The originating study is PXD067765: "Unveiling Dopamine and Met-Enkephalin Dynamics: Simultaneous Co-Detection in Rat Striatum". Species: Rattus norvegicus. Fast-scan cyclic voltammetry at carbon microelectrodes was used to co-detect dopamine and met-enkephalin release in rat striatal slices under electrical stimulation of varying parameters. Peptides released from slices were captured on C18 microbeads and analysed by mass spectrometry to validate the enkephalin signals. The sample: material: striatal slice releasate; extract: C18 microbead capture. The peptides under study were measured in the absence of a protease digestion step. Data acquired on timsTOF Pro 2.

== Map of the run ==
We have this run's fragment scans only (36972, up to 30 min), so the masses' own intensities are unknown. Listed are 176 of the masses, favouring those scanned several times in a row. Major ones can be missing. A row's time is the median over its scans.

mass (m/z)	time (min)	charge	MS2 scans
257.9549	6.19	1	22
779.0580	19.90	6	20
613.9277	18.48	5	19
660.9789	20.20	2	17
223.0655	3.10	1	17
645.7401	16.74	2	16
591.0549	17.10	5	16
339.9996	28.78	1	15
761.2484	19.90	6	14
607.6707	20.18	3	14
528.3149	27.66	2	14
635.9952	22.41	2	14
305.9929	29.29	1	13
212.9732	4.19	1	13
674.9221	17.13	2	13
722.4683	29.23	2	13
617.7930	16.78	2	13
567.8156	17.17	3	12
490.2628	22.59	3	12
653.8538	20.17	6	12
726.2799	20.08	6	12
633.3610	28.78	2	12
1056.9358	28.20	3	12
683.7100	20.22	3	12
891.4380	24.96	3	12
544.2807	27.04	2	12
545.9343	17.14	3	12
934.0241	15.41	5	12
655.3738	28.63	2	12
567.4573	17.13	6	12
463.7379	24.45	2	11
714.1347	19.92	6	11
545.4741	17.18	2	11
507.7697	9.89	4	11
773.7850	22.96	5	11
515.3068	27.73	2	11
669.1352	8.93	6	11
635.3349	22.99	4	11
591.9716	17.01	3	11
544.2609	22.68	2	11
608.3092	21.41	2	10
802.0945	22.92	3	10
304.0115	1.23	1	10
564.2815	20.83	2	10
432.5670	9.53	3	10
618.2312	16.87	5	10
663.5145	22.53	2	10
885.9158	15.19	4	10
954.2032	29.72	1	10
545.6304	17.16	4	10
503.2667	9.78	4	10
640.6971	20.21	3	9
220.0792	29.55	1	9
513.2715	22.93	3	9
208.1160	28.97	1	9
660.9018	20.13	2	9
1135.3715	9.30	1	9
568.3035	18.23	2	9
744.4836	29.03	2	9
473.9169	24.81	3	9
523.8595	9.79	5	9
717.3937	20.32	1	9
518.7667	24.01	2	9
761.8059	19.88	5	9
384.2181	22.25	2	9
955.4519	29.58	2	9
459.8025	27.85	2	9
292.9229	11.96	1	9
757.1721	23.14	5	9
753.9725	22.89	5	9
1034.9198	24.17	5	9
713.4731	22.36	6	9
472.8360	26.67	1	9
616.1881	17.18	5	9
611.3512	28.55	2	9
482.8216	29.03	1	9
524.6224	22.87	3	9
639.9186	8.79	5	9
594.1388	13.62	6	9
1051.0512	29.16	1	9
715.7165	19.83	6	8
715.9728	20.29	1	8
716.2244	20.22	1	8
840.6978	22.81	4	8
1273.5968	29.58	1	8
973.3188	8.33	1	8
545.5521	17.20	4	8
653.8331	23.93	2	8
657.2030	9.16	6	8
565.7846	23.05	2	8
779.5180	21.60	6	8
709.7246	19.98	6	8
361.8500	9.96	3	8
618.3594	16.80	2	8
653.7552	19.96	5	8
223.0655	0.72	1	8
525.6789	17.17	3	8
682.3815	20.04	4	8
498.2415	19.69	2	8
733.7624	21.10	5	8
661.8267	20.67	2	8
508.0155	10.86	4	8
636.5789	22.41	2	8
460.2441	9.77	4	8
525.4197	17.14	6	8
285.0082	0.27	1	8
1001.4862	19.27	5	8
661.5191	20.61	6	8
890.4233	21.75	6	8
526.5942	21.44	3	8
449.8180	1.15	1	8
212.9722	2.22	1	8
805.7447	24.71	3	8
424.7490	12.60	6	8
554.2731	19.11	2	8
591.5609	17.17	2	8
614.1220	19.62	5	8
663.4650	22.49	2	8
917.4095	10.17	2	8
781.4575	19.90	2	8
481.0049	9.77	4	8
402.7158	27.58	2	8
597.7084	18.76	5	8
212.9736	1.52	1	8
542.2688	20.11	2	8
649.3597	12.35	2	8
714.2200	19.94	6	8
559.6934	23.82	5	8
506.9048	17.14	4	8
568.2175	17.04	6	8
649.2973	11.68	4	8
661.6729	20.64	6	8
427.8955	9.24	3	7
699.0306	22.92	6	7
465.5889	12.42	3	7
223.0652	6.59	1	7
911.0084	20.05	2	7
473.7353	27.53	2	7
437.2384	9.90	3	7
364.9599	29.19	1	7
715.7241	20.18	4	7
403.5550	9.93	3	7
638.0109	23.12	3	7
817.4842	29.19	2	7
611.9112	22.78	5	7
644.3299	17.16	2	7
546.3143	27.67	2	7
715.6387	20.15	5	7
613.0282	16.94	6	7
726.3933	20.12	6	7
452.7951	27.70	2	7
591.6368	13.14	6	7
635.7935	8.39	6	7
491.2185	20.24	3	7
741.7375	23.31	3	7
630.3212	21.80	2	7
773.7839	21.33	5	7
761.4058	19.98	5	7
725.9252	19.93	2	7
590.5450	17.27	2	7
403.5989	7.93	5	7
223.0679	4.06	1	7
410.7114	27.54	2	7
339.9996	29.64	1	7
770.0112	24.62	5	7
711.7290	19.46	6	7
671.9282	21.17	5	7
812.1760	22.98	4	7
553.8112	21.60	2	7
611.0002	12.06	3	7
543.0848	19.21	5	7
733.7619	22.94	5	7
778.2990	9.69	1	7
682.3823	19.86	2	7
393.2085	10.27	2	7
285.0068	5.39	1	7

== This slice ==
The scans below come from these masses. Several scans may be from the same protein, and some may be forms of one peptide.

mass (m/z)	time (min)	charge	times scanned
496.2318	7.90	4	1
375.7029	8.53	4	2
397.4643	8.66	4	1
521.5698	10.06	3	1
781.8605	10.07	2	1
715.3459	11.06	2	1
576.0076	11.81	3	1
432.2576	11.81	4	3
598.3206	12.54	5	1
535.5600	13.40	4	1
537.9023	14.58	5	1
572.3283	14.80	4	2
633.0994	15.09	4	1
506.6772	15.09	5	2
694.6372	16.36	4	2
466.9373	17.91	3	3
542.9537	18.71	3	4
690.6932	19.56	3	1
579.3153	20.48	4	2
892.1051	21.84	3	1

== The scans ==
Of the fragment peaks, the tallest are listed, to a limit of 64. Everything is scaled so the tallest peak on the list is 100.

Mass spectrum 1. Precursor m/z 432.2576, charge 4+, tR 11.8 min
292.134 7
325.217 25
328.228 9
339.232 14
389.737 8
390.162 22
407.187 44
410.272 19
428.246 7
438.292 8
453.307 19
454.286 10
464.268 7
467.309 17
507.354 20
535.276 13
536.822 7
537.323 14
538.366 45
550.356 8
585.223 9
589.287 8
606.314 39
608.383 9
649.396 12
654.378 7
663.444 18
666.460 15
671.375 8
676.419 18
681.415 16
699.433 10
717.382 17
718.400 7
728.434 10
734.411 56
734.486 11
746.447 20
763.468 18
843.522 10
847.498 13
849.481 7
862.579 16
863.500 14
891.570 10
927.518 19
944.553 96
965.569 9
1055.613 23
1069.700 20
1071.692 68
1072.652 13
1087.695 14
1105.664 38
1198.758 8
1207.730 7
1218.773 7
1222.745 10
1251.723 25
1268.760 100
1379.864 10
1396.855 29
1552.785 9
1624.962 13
Labelled peaks: y3 +PQY at 407.187 | y4 +K at 535.276 | y5 +A at 606.314 | y6 +K at 734.411 | y7 +I at 847.498 | y8 +P at 944.553 | y9 +K at 1072.652 | y9++ at 536.822 | y11 +PV at 1268.760 | y12 +K at 1396.855 | y14 +DI at 1624.962 | b6 at 654.378 | y3-NH3 at 390.162 | y5-NH3 at 589.287 | y6-NH3 at 717.382 | y8-NH3 at 927.518 | y8-NH3++ at 464.268 | y9-NH3 at 1055.613 | y11-NH3 at 1251.723 | prec++ at 863.500 | int KPV at 325.217 | int KAK at 328.228 | int IKP at 339.232 | int PIKA at 410.272 | int KPVK at 453.307 | int PIKAK at 538.366 | int PVKPIK at 663.444
Sequence: TDIKPVKPIKAKPQY
ID confidence: 99%

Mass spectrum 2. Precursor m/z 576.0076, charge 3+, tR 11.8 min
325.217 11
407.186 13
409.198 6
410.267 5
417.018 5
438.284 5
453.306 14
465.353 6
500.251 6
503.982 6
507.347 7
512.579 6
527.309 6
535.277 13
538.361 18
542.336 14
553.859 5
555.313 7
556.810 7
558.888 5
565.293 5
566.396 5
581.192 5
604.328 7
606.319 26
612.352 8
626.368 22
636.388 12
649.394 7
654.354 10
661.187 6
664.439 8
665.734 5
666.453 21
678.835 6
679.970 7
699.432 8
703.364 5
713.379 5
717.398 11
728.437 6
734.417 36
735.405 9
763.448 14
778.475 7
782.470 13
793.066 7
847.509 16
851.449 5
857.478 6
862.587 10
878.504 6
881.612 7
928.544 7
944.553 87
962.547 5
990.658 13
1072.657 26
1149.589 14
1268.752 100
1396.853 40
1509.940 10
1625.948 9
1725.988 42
The same neutral mass as scan 1, at another charge and at about the same time. Recurring here: scan 1's y4, y5, y6, y7, y8, y9, y11 and y12.
Labelled peaks: y3 +PQY at 407.186 | y4 +K at 535.277 | y5 +A at 606.319 | y6 +K at 734.417 | y7 +I at 847.509 | y8 +P at 944.553 | y9 +K at 1072.657 | y11 +PV at 1268.752 | y12 +K at 1396.853 | y13 +I at 1509.940 | y13+++ at 503.982 | b5 at 555.313 | b6 +V at 654.354 | b7 +K at 782.470 | y6-NH3 at 717.398 | y11-NH3++ at 626.368 | b6-H2O at 636.388 | a5 at 527.309 | int KPV at 325.217 | int PIKA at 410.267 | int PIKAK at 538.361
Sequence: TDIKPVKPIKAKPQY
ID confidence: 99%

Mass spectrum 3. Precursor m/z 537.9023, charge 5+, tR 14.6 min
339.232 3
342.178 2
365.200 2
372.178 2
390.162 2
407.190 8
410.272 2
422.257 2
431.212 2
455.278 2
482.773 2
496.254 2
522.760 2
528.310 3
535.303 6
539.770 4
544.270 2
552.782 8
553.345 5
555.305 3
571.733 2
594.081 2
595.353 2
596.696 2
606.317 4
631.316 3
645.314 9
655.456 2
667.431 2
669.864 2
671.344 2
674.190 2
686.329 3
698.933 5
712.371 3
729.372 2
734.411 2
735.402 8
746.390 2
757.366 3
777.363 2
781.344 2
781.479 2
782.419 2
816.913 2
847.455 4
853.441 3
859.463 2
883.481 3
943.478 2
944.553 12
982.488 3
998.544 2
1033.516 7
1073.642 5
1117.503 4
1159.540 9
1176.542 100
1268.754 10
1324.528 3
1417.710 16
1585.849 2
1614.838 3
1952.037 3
Relative to scan 1, this peptide measures about 959.47 Da heavier. Shared peaks include scan 1's y3, y5, y6, y8 and y11.
Labelled peaks: y3 +PQY at 407.190 | y5 +AK at 606.317 | y6 +K at 734.411 | y8 +PI at 944.553 | y11 +PVK at 1268.754 | y12++ +K at 698.933 | b9 at 1176.542 | b10++ +I at 645.314 | b11 +K at 1417.710 | b16 at 1952.037 | y3-NH3 at 390.162 | y9-NH3++ at 528.310 | b5-NH3 at 686.329 | b6-NH3 at 757.366 | b8-NH3++ at 522.760 | b9-NH3 at 1159.540 | int IKP at 339.232 | int PIKA at 410.272
Sequence: RNEFRAWTDIKPVKPIKAKPQY
ID confidence: 90%

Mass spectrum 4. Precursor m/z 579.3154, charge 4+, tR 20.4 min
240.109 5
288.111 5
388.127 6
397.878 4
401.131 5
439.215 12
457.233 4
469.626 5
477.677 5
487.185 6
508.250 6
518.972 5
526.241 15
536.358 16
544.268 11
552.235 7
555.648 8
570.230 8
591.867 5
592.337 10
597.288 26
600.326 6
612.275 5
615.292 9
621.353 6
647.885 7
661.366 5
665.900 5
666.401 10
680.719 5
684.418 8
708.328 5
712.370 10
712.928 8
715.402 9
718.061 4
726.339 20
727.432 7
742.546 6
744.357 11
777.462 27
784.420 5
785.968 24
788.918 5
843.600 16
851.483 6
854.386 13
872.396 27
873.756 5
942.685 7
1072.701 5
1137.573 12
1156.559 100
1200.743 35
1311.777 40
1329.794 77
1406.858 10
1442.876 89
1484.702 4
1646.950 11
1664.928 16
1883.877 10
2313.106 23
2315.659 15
Labelled peaks: y6 at 742.546 | y7 +T at 843.600 | y8 +V at 942.685 | y9++ +E at 536.358 | y10 +E at 1200.743 | y11 +E at 1329.794 | y12 +I at 1442.876 | y13++ +Q at 785.968 | b4 at 457.233 | b5 +S at 544.268 | b6 +A at 615.292 | b7 +E at 744.357 | b8 +Q at 872.396 | y10-H2O++ at 591.867 | y11-H2O at 1311.777 | y12-H2O++ at 712.928 | y13-NH3++ at 777.462 | b4-H2O at 439.215 | b6-H2O at 597.288 | b7-H2O at 726.339 | b8-H2O at 854.386 | int EEE at 388.127
Sequence: EQKASAEQIEEEVTKLLKLK
ID confidence: 99%

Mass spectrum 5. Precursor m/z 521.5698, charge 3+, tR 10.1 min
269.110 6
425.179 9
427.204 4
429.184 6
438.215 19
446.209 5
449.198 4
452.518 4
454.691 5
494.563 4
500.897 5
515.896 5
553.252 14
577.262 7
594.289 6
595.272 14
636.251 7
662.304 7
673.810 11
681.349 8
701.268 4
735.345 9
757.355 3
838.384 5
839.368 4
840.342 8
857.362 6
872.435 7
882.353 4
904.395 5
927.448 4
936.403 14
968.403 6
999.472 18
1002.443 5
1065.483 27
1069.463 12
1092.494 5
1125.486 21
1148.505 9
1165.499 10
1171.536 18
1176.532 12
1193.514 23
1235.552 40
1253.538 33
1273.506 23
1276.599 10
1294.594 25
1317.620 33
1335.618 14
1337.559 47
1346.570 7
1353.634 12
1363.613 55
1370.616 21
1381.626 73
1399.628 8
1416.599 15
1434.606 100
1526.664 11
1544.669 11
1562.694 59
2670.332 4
Labelled peaks: y2 +SY at 269.110 | y5 +HET at 636.251 | y7 +M(ox)V at 882.353 | y9 +DK at 1125.486 | y11 +PD at 1337.559 | y12 +P at 1434.606 | b5 at 553.252 | b6 +K at 681.349 | b8 +M(ox)V at 927.448 | b11 +HET at 1294.594 | b12 +S at 1381.626 | y12-CH4SO at 1370.616 | y12-H2O at 1416.599 | b10-NH3 at 1176.532 | b11-H2O at 1276.599 | b12-CH4SO at 1317.620 | b12-H2O at 1363.613 | a12 at 1353.634 | prec-NH3+++ at 515.896 | prec at 1562.694
Sequence: KPPDDKM(ox)VHETSY
ID confidence: 99%

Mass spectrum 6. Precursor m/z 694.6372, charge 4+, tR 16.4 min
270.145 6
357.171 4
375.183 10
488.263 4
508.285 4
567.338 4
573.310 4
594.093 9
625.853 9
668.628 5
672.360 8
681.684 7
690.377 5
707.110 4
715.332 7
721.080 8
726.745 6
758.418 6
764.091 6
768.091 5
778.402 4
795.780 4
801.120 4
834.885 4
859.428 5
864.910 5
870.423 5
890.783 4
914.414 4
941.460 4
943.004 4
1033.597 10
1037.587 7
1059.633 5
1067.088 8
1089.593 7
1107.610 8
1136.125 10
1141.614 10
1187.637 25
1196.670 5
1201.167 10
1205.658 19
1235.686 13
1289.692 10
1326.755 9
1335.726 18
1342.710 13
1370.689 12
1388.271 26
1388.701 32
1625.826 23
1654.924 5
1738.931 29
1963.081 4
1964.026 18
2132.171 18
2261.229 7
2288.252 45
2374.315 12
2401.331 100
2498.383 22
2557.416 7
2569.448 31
Labelled peaks: y4 at 375.183 | y5 +I at 488.263 | y10 at 1037.587 | b8 at 1033.597 | b10 +GD at 1205.658 | b11 +H at 1342.710 | b13 +PW at 1625.826 | b14 +I at 1738.931 | b16 +PK at 1964.026 | b19 +PVQ at 2288.252 | b20 +I at 2401.331 | b20++ at 1201.167 | b20+++ at 801.120 | b21 +P at 2498.383 | b22 +A at 2569.448 | b23++ +T at 1335.726 | y4-H2O at 357.171 | y11-NH3++ at 567.338 | b10-H2O at 1187.637 | b19-NH3++ at 1136.125 | b23-H2O++ at 1326.755 | prec-NH3++++ at 690.377 | prec++ at 1388.271 | int PAT at 270.145
Sequence: RAWPLPRRGDHPWIPKPVQIPATS
ID confidence: 90%

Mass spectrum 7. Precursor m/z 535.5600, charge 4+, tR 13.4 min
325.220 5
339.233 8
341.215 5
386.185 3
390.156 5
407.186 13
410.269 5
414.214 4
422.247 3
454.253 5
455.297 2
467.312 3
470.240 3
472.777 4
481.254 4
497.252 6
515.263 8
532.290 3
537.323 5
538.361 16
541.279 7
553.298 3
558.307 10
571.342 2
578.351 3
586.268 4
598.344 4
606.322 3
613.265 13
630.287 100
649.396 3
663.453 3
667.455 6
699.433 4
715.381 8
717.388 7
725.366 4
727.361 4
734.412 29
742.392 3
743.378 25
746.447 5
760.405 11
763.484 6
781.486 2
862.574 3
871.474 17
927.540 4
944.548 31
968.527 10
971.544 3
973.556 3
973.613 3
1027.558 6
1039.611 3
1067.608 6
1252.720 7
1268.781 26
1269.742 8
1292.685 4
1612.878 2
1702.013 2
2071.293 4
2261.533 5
Relative to scan 1, this peptide measures about 413.21 Da heavier. Recurring here: scan 1's y3, y5, y6, y8 and y11. Moved by the same mass: that scan's b6 to 1067.608 (b9 here).
Labelled peaks: y3 +PQY at 407.186 | y5 +AK at 606.322 | y6 +K at 734.412 | y8 +PI at 944.548 | y8++ at 472.777 | y11 +PVK at 1268.781 | b3 +RAW at 414.214 | b4 +T at 515.263 | b5 +D at 630.287 | b6 +I at 743.378 | b7 +K at 871.474 | b8 +P at 968.527 | b9 +V at 1067.608 | b10++ +K at 598.344 | b15+++ at 578.351 | y3-NH3 at 390.156 | y6-NH3 at 717.388 | y8-NH3 at 927.540 | b4-H2O at 497.252 | b5-NH3 at 613.265 | b6-H2O at 725.366 | a6 at 715.381 | int KPV at 325.220 | int IKP at 339.233 | int PIKA at 410.269 | int PIKAK at 538.361 | int PVKPIK at 663.453
Sequence: RAWTDIKPVKPIKAKPQY
ID confidence: 99%

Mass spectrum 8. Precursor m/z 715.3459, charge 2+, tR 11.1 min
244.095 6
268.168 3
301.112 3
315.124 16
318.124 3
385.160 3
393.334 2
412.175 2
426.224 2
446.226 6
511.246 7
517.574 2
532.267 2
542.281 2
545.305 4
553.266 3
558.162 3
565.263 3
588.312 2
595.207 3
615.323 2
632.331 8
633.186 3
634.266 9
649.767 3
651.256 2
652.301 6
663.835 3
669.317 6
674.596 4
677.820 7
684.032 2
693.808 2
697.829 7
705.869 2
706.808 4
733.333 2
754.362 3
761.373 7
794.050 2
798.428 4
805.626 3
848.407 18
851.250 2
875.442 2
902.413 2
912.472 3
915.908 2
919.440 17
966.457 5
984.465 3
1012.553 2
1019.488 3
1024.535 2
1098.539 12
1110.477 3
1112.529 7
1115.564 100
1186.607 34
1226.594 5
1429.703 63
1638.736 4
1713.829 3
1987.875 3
Labelled peaks: y4 at 446.226 | y5 +V at 545.305 | y6 +S at 632.331 | y7 +E at 761.373 | y8 +S at 848.407 | y9 +A at 919.440 | y11 +PV at 1115.564 | y12 +A at 1186.607 | b2 +NE at 244.095 | b3 +A at 315.124 | b4 +P at 412.175 | b5 +V at 511.246 | b7 +AS at 669.317 | b10 +ESV at 984.465 | b11 +K at 1112.529 | b12 +N at 1226.594 | b13++ +Q at 677.820 | y3-NH3 at 301.112 | y6-NH3 at 615.323 | y9-NH3 at 902.413 | y11-NH3 at 1098.539 | b6-NH3 at 565.263 | b7-NH3 at 652.301 | b10-H2O at 966.457 | prec-NH3++ at 706.808 | int APV at 268.168
Sequence: NEAPVASESVKNQG
ID confidence: 99%

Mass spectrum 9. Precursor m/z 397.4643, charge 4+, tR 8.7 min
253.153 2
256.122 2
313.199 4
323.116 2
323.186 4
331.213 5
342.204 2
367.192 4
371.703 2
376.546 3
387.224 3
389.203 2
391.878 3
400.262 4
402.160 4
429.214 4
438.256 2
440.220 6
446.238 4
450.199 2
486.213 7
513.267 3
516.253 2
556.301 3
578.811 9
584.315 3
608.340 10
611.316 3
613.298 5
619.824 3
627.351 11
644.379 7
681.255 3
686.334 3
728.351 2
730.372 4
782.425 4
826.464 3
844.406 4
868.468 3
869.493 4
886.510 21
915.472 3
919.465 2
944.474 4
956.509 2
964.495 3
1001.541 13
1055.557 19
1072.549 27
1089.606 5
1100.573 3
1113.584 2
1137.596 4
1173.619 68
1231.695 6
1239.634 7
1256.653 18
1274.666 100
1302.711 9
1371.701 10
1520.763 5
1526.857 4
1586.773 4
Labelled peaks: y2 +RR at 331.213 | y3 +D at 446.238 | y5 +VV at 644.379 | y7 +NK at 886.510 | y8 +D at 1001.541 | y9 +A at 1072.549 | y10 +T at 1173.619 | y10+++ at 391.878 | y11 +T at 1274.666 | y12 +P at 1371.701 | b12 at 1256.653 | y3-NH3 at 429.214 | y5-NH3 at 627.351 | y7-H2O at 868.468 | y7-NH3 at 869.493 | y9-NH3 at 1055.557 | y10-NH3++ at 578.811 | b10-NH3++ at 513.267 | b12-NH3 at 1239.634 | b12-H2O++ at 619.824 | int NKV at 342.204 | int TADN at 402.160 | int PTTAD at 486.213
Sequence: SKPTTADNKVVDRR
ID confidence: 99%

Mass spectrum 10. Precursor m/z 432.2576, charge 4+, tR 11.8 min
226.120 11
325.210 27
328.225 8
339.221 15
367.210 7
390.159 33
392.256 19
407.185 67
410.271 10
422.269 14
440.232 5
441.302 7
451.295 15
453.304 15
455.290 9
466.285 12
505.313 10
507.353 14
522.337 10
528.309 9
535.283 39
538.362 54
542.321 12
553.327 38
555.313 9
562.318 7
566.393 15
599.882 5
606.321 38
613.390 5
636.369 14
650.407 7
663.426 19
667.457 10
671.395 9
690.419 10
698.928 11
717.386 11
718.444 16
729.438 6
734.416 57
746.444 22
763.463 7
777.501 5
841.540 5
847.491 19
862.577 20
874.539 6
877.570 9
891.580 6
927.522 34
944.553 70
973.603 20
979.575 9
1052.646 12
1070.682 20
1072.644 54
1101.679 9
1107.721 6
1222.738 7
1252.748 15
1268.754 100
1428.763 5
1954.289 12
Same precursor as scan 1 and at about the same time. The peaks in common include that scan's y3, y4, y5, y6, y7, y8, y9 and y11.
Labelled peaks: y3 +PQY at 407.185 | y4 +K at 535.283 | y5 +A at 606.321 | y6 +K at 734.416 | y7 +I at 847.491 | y8 +P at 944.553 | y9 +K at 1072.644 | y11 +PV at 1268.754 | y12++ +K at 698.928 | y12+++ at 466.285 | y14+++ +DI at 542.321 | b5 at 555.313 | y3-NH3 at 390.159 | y6-NH3 at 717.386 | y8-NH3 at 927.522 | y9-NH3++ at 528.309 | y12-NH3++ at 690.419 | b4-H2O at 440.232 | b6-H2O at 636.369 | int PQ at 226.120 | int KAK at 328.225 | int PIKA at 410.271 | int PVKP at 422.269 | int PIKAK at 538.362
Sequence: TDIKPVKPIKAKPQY
ID confidence: 99%

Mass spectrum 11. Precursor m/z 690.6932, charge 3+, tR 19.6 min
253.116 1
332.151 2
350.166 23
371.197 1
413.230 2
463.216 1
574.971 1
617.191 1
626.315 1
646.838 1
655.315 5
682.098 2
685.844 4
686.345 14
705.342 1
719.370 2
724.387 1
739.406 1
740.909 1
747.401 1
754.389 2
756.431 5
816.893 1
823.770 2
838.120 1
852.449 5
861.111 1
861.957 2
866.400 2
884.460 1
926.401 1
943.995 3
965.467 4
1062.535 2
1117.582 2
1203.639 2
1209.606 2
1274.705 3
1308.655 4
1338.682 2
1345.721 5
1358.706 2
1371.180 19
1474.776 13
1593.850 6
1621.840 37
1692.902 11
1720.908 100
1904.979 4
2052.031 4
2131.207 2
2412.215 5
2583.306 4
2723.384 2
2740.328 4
Labelled peaks: y2 +SF at 253.116 | y3 +P at 350.166 | b7 at 756.431 | b11 at 1203.639 | b12 +A at 1274.705 | b13 +A at 1345.721 | b14 +E at 1474.776 | b15 +F at 1621.840 | b16 +V at 1720.908 | b18 +PS at 1904.979 | y3-H2O at 332.151 | y16-H2O++ at 884.460 | b7-NH3 at 739.406 | b16-NH3++ at 852.449 | b18-H2O++ at 943.995 | a15 at 1593.850 | a16 at 1692.902
Sequence: VNAKPFVPNVHAAEFVPSF
ID confidence: 99%

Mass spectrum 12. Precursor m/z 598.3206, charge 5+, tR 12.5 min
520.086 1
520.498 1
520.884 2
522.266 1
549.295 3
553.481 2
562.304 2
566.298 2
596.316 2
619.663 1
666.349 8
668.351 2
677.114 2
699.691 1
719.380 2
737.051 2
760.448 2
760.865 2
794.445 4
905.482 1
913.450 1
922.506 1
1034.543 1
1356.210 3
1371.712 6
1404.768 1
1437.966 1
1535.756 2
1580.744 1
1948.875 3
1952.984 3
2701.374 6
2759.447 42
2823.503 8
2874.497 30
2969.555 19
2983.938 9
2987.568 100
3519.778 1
Labelled peaks: y5 at 666.349 | y6 +K at 794.445 | y7 +Q at 922.506 | y22 at 2759.447 | y23 +D at 2874.497 | b12++ at 719.380 | y7-NH3 at 905.482 | y11-NH3 at 1404.768 | y22-NH3++ at 1371.712 | prec at 2987.568
Sequence: LDGPKELSRREREEIEKQKAKERY
ID confidence: 90%

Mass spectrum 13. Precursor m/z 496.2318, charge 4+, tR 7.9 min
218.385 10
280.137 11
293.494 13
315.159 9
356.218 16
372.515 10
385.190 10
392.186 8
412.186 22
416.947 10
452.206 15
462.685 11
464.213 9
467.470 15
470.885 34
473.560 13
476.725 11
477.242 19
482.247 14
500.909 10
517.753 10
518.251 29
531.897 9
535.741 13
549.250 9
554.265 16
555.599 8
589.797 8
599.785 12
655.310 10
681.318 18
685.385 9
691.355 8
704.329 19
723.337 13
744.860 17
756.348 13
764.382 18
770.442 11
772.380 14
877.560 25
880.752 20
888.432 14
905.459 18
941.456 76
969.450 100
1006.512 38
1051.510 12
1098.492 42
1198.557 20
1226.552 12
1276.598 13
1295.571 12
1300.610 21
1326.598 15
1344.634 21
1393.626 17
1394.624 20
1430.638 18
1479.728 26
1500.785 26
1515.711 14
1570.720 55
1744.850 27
Labelled peaks: y4 at 412.186 | y6 +AA at 554.265 | y7 +T at 655.310 | y8 +T at 756.348 | b8 at 969.450 | b9 +E at 1098.492 | b10 +Q at 1226.552 | b14 at 1570.720 | b3-H2O at 385.190 | b5-NH3++ at 315.159 | b8-CH4SO at 905.459 | b8-NH3++ at 476.725 | a8 at 941.456 | a10 at 1198.557 | int AAH at 280.137
Sequence: M(ox)VRRSEGHEQTTAAHAQG
ID confidence: 90%

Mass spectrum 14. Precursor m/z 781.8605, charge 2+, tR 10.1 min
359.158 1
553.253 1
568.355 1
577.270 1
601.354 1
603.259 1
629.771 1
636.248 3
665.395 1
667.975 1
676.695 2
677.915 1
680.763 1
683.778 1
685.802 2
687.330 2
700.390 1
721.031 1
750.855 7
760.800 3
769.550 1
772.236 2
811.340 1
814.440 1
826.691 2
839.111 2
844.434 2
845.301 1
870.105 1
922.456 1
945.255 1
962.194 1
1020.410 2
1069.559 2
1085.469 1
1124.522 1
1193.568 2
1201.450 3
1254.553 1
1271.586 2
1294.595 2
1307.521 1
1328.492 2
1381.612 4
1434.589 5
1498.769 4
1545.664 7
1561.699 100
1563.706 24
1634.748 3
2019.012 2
The same neutral mass as scan 5, in a different charge state and at about the same time. Shared peaks include that scan's b5, b11, b12, y5 and y12.
Labelled peaks: y5 at 636.248 | y12 at 1434.589 | b5 at 553.253 | b10 at 1193.568 | b11 +T at 1294.595 | b12 +S at 1381.612 | y6-H2O++ at 359.158 | b7-NH3 at 811.340
Sequence: KPPDDKM(ox)VHETSY
ID confidence: 90%

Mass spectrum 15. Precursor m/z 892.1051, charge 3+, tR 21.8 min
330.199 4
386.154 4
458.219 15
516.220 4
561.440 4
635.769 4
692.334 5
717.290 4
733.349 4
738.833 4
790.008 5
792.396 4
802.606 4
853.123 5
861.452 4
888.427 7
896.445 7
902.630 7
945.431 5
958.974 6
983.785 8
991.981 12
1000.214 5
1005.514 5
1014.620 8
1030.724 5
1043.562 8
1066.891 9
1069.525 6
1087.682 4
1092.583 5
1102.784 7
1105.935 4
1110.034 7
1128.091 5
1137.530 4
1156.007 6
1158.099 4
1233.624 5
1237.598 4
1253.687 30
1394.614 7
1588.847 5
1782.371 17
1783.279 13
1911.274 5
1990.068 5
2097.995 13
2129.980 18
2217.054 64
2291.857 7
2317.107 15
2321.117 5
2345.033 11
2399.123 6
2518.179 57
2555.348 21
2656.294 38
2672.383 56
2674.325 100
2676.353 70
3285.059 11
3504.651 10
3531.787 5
Labelled peaks: y3 +PLT at 330.199 | y9 at 1043.562 | y11 +PL at 1253.687 | y17++ at 991.981 | y19 +SF at 2217.054 | y22 +SDV at 2518.179 | b5 at 458.219
Sequence: GVSDVSFDSDHQFPLDELKIDPLT
ID confidence: 90%

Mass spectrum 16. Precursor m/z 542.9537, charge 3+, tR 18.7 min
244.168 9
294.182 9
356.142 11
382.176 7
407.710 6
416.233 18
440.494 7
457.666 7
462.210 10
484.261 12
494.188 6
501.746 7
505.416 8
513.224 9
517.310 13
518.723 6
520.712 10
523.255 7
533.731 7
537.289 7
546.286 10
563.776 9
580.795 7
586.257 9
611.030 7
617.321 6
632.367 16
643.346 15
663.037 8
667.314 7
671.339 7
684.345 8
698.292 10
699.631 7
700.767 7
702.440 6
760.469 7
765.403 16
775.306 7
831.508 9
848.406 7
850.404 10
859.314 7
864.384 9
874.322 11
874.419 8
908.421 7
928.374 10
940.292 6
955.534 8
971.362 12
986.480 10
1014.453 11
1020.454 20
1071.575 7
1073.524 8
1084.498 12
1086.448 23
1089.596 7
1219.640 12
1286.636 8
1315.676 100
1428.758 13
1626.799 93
Labelled peaks: y2 +PK at 244.168 | y5 +QLF at 632.367 | y6 +K at 760.469 | y7 +A at 831.508 | y9 +EE at 1089.596 | y11 +PE at 1315.676 | y12 +L at 1428.758 | y13++ +T at 765.403 | b6 at 667.314 | y9-H2O at 1071.575 | b3-H2O at 294.182 | b11-NH3 at 1219.640 | prec-NH3+++ at 537.289 | int PEE at 356.142 | int KQLF at 517.310
Sequence: PTLPEEEAKQLFPK
ID confidence: 99%

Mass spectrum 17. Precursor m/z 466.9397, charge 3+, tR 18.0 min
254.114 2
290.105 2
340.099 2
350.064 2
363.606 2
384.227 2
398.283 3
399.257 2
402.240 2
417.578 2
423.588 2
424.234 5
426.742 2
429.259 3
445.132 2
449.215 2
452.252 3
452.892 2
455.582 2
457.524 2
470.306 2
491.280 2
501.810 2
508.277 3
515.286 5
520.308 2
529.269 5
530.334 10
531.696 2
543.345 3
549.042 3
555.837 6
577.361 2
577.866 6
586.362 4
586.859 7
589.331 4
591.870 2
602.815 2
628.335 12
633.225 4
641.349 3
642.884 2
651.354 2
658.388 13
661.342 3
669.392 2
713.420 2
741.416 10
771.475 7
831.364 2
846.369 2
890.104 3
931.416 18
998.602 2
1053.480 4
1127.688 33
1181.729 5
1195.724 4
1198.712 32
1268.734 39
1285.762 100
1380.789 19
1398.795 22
Labelled peaks: y3 +LRN at 402.240 | y4 +K at 530.334 | y5 +Q at 658.388 | y6 +I at 771.475 | y9 +TRV at 1127.688 | y10 +A at 1198.712 | y11 +S at 1285.762 | y11+++ at 429.259 | b5 at 529.269 | b6 +V at 628.335 | b7 +I at 741.416 | b10++ +QKL at 555.837 | y3-H2O at 384.227 | y11-NH3 at 1268.734 | b3-H2O at 254.114 | a7 at 713.420 | prec at 1398.795 | int KLR at 398.283 | int TRVI at 470.306
Sequence: (ac)-ASATRVIQKLRN
ID confidence: 99%

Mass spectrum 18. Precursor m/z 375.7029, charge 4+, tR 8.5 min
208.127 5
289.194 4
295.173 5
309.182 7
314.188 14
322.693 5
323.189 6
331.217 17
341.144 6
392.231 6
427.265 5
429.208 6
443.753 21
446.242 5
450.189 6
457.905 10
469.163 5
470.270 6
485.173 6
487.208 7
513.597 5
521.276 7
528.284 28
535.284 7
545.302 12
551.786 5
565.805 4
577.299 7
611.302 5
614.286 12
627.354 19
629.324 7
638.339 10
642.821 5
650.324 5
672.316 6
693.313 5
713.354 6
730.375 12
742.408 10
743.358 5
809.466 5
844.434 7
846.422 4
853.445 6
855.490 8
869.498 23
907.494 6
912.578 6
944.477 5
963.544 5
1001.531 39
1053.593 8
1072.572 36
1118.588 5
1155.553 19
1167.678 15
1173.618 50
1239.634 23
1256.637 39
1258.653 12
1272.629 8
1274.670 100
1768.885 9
Against scan 9, this peptide measures about 87.05 Da lighter. Shared peaks include scan 9's y2, y3, y8, y9, y10 and y11.
Labelled peaks: y2 +RR at 331.217 | y3 +D at 446.242 | y4 +V at 545.302 | y5++ +V at 322.693 | y7++ +NK at 443.753 | y8 +D at 1001.531 | y9 +A at 1072.572 | y10 +T at 1173.618 | y11 +T at 1274.670 | y12+++ +P at 457.905 | y2-NH3 at 314.188 | y3-NH3 at 429.208 | y4-NH3 at 528.284 | y5-NH3 at 627.354 | y7-NH3 at 869.498 | y11-H2O at 1256.637 | y11-NH3++ at 629.324 | b3-H2O at 309.182 | int VVDR at 470.270
Sequence: KPTTADNKVVDRR
ID confidence: 90%

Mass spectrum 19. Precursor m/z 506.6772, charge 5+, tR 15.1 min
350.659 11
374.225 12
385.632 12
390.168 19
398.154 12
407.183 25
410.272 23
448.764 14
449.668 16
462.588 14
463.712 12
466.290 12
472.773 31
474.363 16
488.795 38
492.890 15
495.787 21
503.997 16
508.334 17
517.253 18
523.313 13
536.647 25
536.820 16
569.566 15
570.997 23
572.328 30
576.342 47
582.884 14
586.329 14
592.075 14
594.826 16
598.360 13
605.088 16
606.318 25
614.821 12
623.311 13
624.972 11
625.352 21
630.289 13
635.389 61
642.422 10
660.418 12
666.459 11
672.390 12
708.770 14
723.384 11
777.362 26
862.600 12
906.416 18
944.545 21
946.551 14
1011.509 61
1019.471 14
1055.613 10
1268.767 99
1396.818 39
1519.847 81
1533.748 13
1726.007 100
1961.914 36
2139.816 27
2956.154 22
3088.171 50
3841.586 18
Against scan 3, the neutral mass is about 156.13 Da lighter. The peaks in common include scan 3's y3, y5, y8 and y11.
Labelled peaks: y3 +PQY at 407.183 | y5 +AK at 606.318 | y8 +PIK at 944.545 | y8++ at 472.773 | y9++ +K at 536.820 | y11 +PV at 1268.767 | y12 +K at 1396.818 | y12+++ at 466.290 | y13+++ +I at 503.997 | y15 +TD at 1726.007 | y3-NH3 at 390.168 | y9-NH3 at 1055.613 | int PIKA at 410.272
Sequence: NEFRAWTDIKPVKPIKAKPQY
ID confidence: 90%

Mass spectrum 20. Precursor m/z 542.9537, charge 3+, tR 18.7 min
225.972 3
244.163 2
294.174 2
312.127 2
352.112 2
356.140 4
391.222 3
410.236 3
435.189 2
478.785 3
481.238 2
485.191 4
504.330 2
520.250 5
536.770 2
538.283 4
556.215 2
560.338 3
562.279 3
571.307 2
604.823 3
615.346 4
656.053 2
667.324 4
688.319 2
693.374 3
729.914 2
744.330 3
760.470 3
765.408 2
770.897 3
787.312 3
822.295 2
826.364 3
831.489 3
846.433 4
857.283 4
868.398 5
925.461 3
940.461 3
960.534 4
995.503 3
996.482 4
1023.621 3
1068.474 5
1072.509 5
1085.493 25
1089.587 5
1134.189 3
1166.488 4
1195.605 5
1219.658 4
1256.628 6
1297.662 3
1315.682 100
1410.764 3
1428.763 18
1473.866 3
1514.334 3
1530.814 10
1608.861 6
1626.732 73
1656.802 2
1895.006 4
The same precursor as scan 16 and at about the same time. Recurring here: scan 16's b6, y2, y6, y7, y9, y11, y12 and y13++.
Labelled peaks: y2 +PK at 244.163 | y6 at 760.470 | y7 +A at 831.489 | y8 +E at 960.534 | y9 +E at 1089.587 | y11 +PE at 1315.682 | y12 +L at 1428.763 | y13++ +T at 765.408 | b5 at 538.283 | b6 +E at 667.324 | b9 +EAK at 995.503 | b10++ +Q at 562.279 | y5-NH3 at 615.346 | y11-H2O at 1297.662 | y12-H2O at 1410.764 | b3-H2O at 294.174 | int PEE at 356.140 | int PEEE at 485.191 | int PEEEA at 556.215
Sequence: PTLPEEEAKQLFPK
ID confidence: 99%

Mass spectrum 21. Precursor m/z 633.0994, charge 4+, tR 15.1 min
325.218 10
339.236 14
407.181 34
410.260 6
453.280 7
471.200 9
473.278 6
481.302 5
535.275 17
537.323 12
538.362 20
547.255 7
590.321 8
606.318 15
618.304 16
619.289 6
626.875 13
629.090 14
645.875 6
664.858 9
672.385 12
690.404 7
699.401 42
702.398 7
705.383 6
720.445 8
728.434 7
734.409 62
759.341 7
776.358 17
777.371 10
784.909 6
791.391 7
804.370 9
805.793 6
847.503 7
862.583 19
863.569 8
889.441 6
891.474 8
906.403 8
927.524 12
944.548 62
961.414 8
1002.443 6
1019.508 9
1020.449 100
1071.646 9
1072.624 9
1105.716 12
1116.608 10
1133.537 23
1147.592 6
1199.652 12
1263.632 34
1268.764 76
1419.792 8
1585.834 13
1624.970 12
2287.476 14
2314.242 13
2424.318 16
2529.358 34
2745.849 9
Same neutral mass as scan 19, in a different charge state and at about the same time. Shared peaks include scan 19's y3, y5, y8 and y11.
Labelled peaks: y3 +PQY at 407.181 | y4 +K at 535.275 | y5 +A at 606.318 | y6 +K at 734.409 | y7 +I at 847.503 | y8 +P at 944.548 | y9 +K at 1072.624 | y11 +PV at 1268.764 | y14 +DIK at 1624.970 | y20+++ at 805.793 | b4 at 547.255 | b5 +A at 618.304 | b6 +W at 804.370 | b8 +TD at 1020.449 | b9 +I at 1133.537 | b13 at 1585.834 | y8-NH3 at 927.524 | y12-NH3++ at 690.404 | y20-NH3++ at 1199.652 | b8-H2O at 1002.443 | b13-NH3++ at 784.909 | prec at 2529.358 | int KPV at 325.218 | int IKP at 339.236 | int PIKAK at 538.362
Sequence: NEFRAWTDIKPVKPIKAKPQY
ID confidence: 99%

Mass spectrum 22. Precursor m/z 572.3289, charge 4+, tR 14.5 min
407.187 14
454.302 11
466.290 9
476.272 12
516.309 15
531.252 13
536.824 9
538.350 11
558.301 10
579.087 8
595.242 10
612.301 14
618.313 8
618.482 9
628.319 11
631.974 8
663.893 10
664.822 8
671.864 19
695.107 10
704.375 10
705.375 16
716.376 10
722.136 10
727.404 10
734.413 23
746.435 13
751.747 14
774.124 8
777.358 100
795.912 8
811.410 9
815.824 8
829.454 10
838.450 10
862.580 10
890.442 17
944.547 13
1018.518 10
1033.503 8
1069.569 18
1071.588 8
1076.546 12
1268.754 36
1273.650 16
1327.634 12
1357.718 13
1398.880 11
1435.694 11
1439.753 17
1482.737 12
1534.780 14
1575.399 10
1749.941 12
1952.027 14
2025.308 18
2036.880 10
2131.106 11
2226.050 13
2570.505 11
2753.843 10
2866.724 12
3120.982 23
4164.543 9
Compared with scan 7, this peptide measures about 147.08 Da heavier. Recurring here: scan 7's y3, y6, y8 and y11. Moved by the same mass: scan 7's b5 to 777.358 (b6 here), b6 to 890.442 (b7 here).
Labelled peaks: y3 +PQY at 407.187 | y6 +KAK at 734.413 | y8 +PI at 944.547 | y9++ +K at 536.824 | y11 +PV at 1268.754 | y12+++ +K at 466.290 | b6 at 777.358 | b7 +I at 890.442 | b9++ +KP at 558.301
Sequence: FRAWTDIKPVKPIKAKPQY
ID confidence: 90%

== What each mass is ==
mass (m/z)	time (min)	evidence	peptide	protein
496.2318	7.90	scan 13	M(ox)VRRSEGHEQTTAAHAQG	Map6
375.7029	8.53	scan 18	KPTTADNKVVDRR	Map6
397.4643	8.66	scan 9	SKPTTADNKVVDRR	Map6
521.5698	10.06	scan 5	KPPDDKM(ox)VHETSY	Map6
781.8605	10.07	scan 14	KPPDDKM(ox)VHETSY	Map6
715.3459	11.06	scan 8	NEAPVASESVKNQG	Map6
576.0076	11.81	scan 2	TDIKPVKPIKAKPQY	Map6
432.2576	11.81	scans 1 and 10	TDIKPVKPIKAKPQY	Map6
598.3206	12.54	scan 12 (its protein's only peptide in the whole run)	LDGPKELSRREREEIEKQKAKERY	Pdap1 (rests on one peptide)
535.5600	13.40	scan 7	RAWTDIKPVKPIKAKPQY	Map6
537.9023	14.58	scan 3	RNEFRAWTDIKPVKPIKAKPQY	Map6
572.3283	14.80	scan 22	FRAWTDIKPVKPIKAKPQY	Map6
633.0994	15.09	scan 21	NEFRAWTDIKPVKPIKAKPQY	Map6
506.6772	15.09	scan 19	NEFRAWTDIKPVKPIKAKPQY	Map6
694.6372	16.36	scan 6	RAWPLPRRGDHPWIPKPVQIPATS	Map6
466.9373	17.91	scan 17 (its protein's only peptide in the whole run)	(ac)-ASATRVIQKLRN	Ndufa7 (rests on one peptide)
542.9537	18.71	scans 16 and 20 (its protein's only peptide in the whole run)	PTLPEEEAKQLFPK	Prdx6 (rests on one peptide)
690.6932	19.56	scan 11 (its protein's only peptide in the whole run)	VNAKPFVPNVHAAEFVPSF	Gspt1 (rests on one peptide)
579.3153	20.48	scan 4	EQKASAEQIEEEVTKLLKLK	Hars1
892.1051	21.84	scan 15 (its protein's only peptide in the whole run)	GVSDVSFDSDHQFPLDELKIDPLT	Crtc1 (rests on one peptide)

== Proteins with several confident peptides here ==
- Scans 1, 2, 3, 5, 6, 7, 8, 9, 10, 13, 14, 18, 19, 21 and 22: 11 peptides of Microtubule-associated protein 6 (Map6, Q63560). These scans cover residues 159-182, 428-445, 477-511, 520-533 and 802-815 of its 952 residues.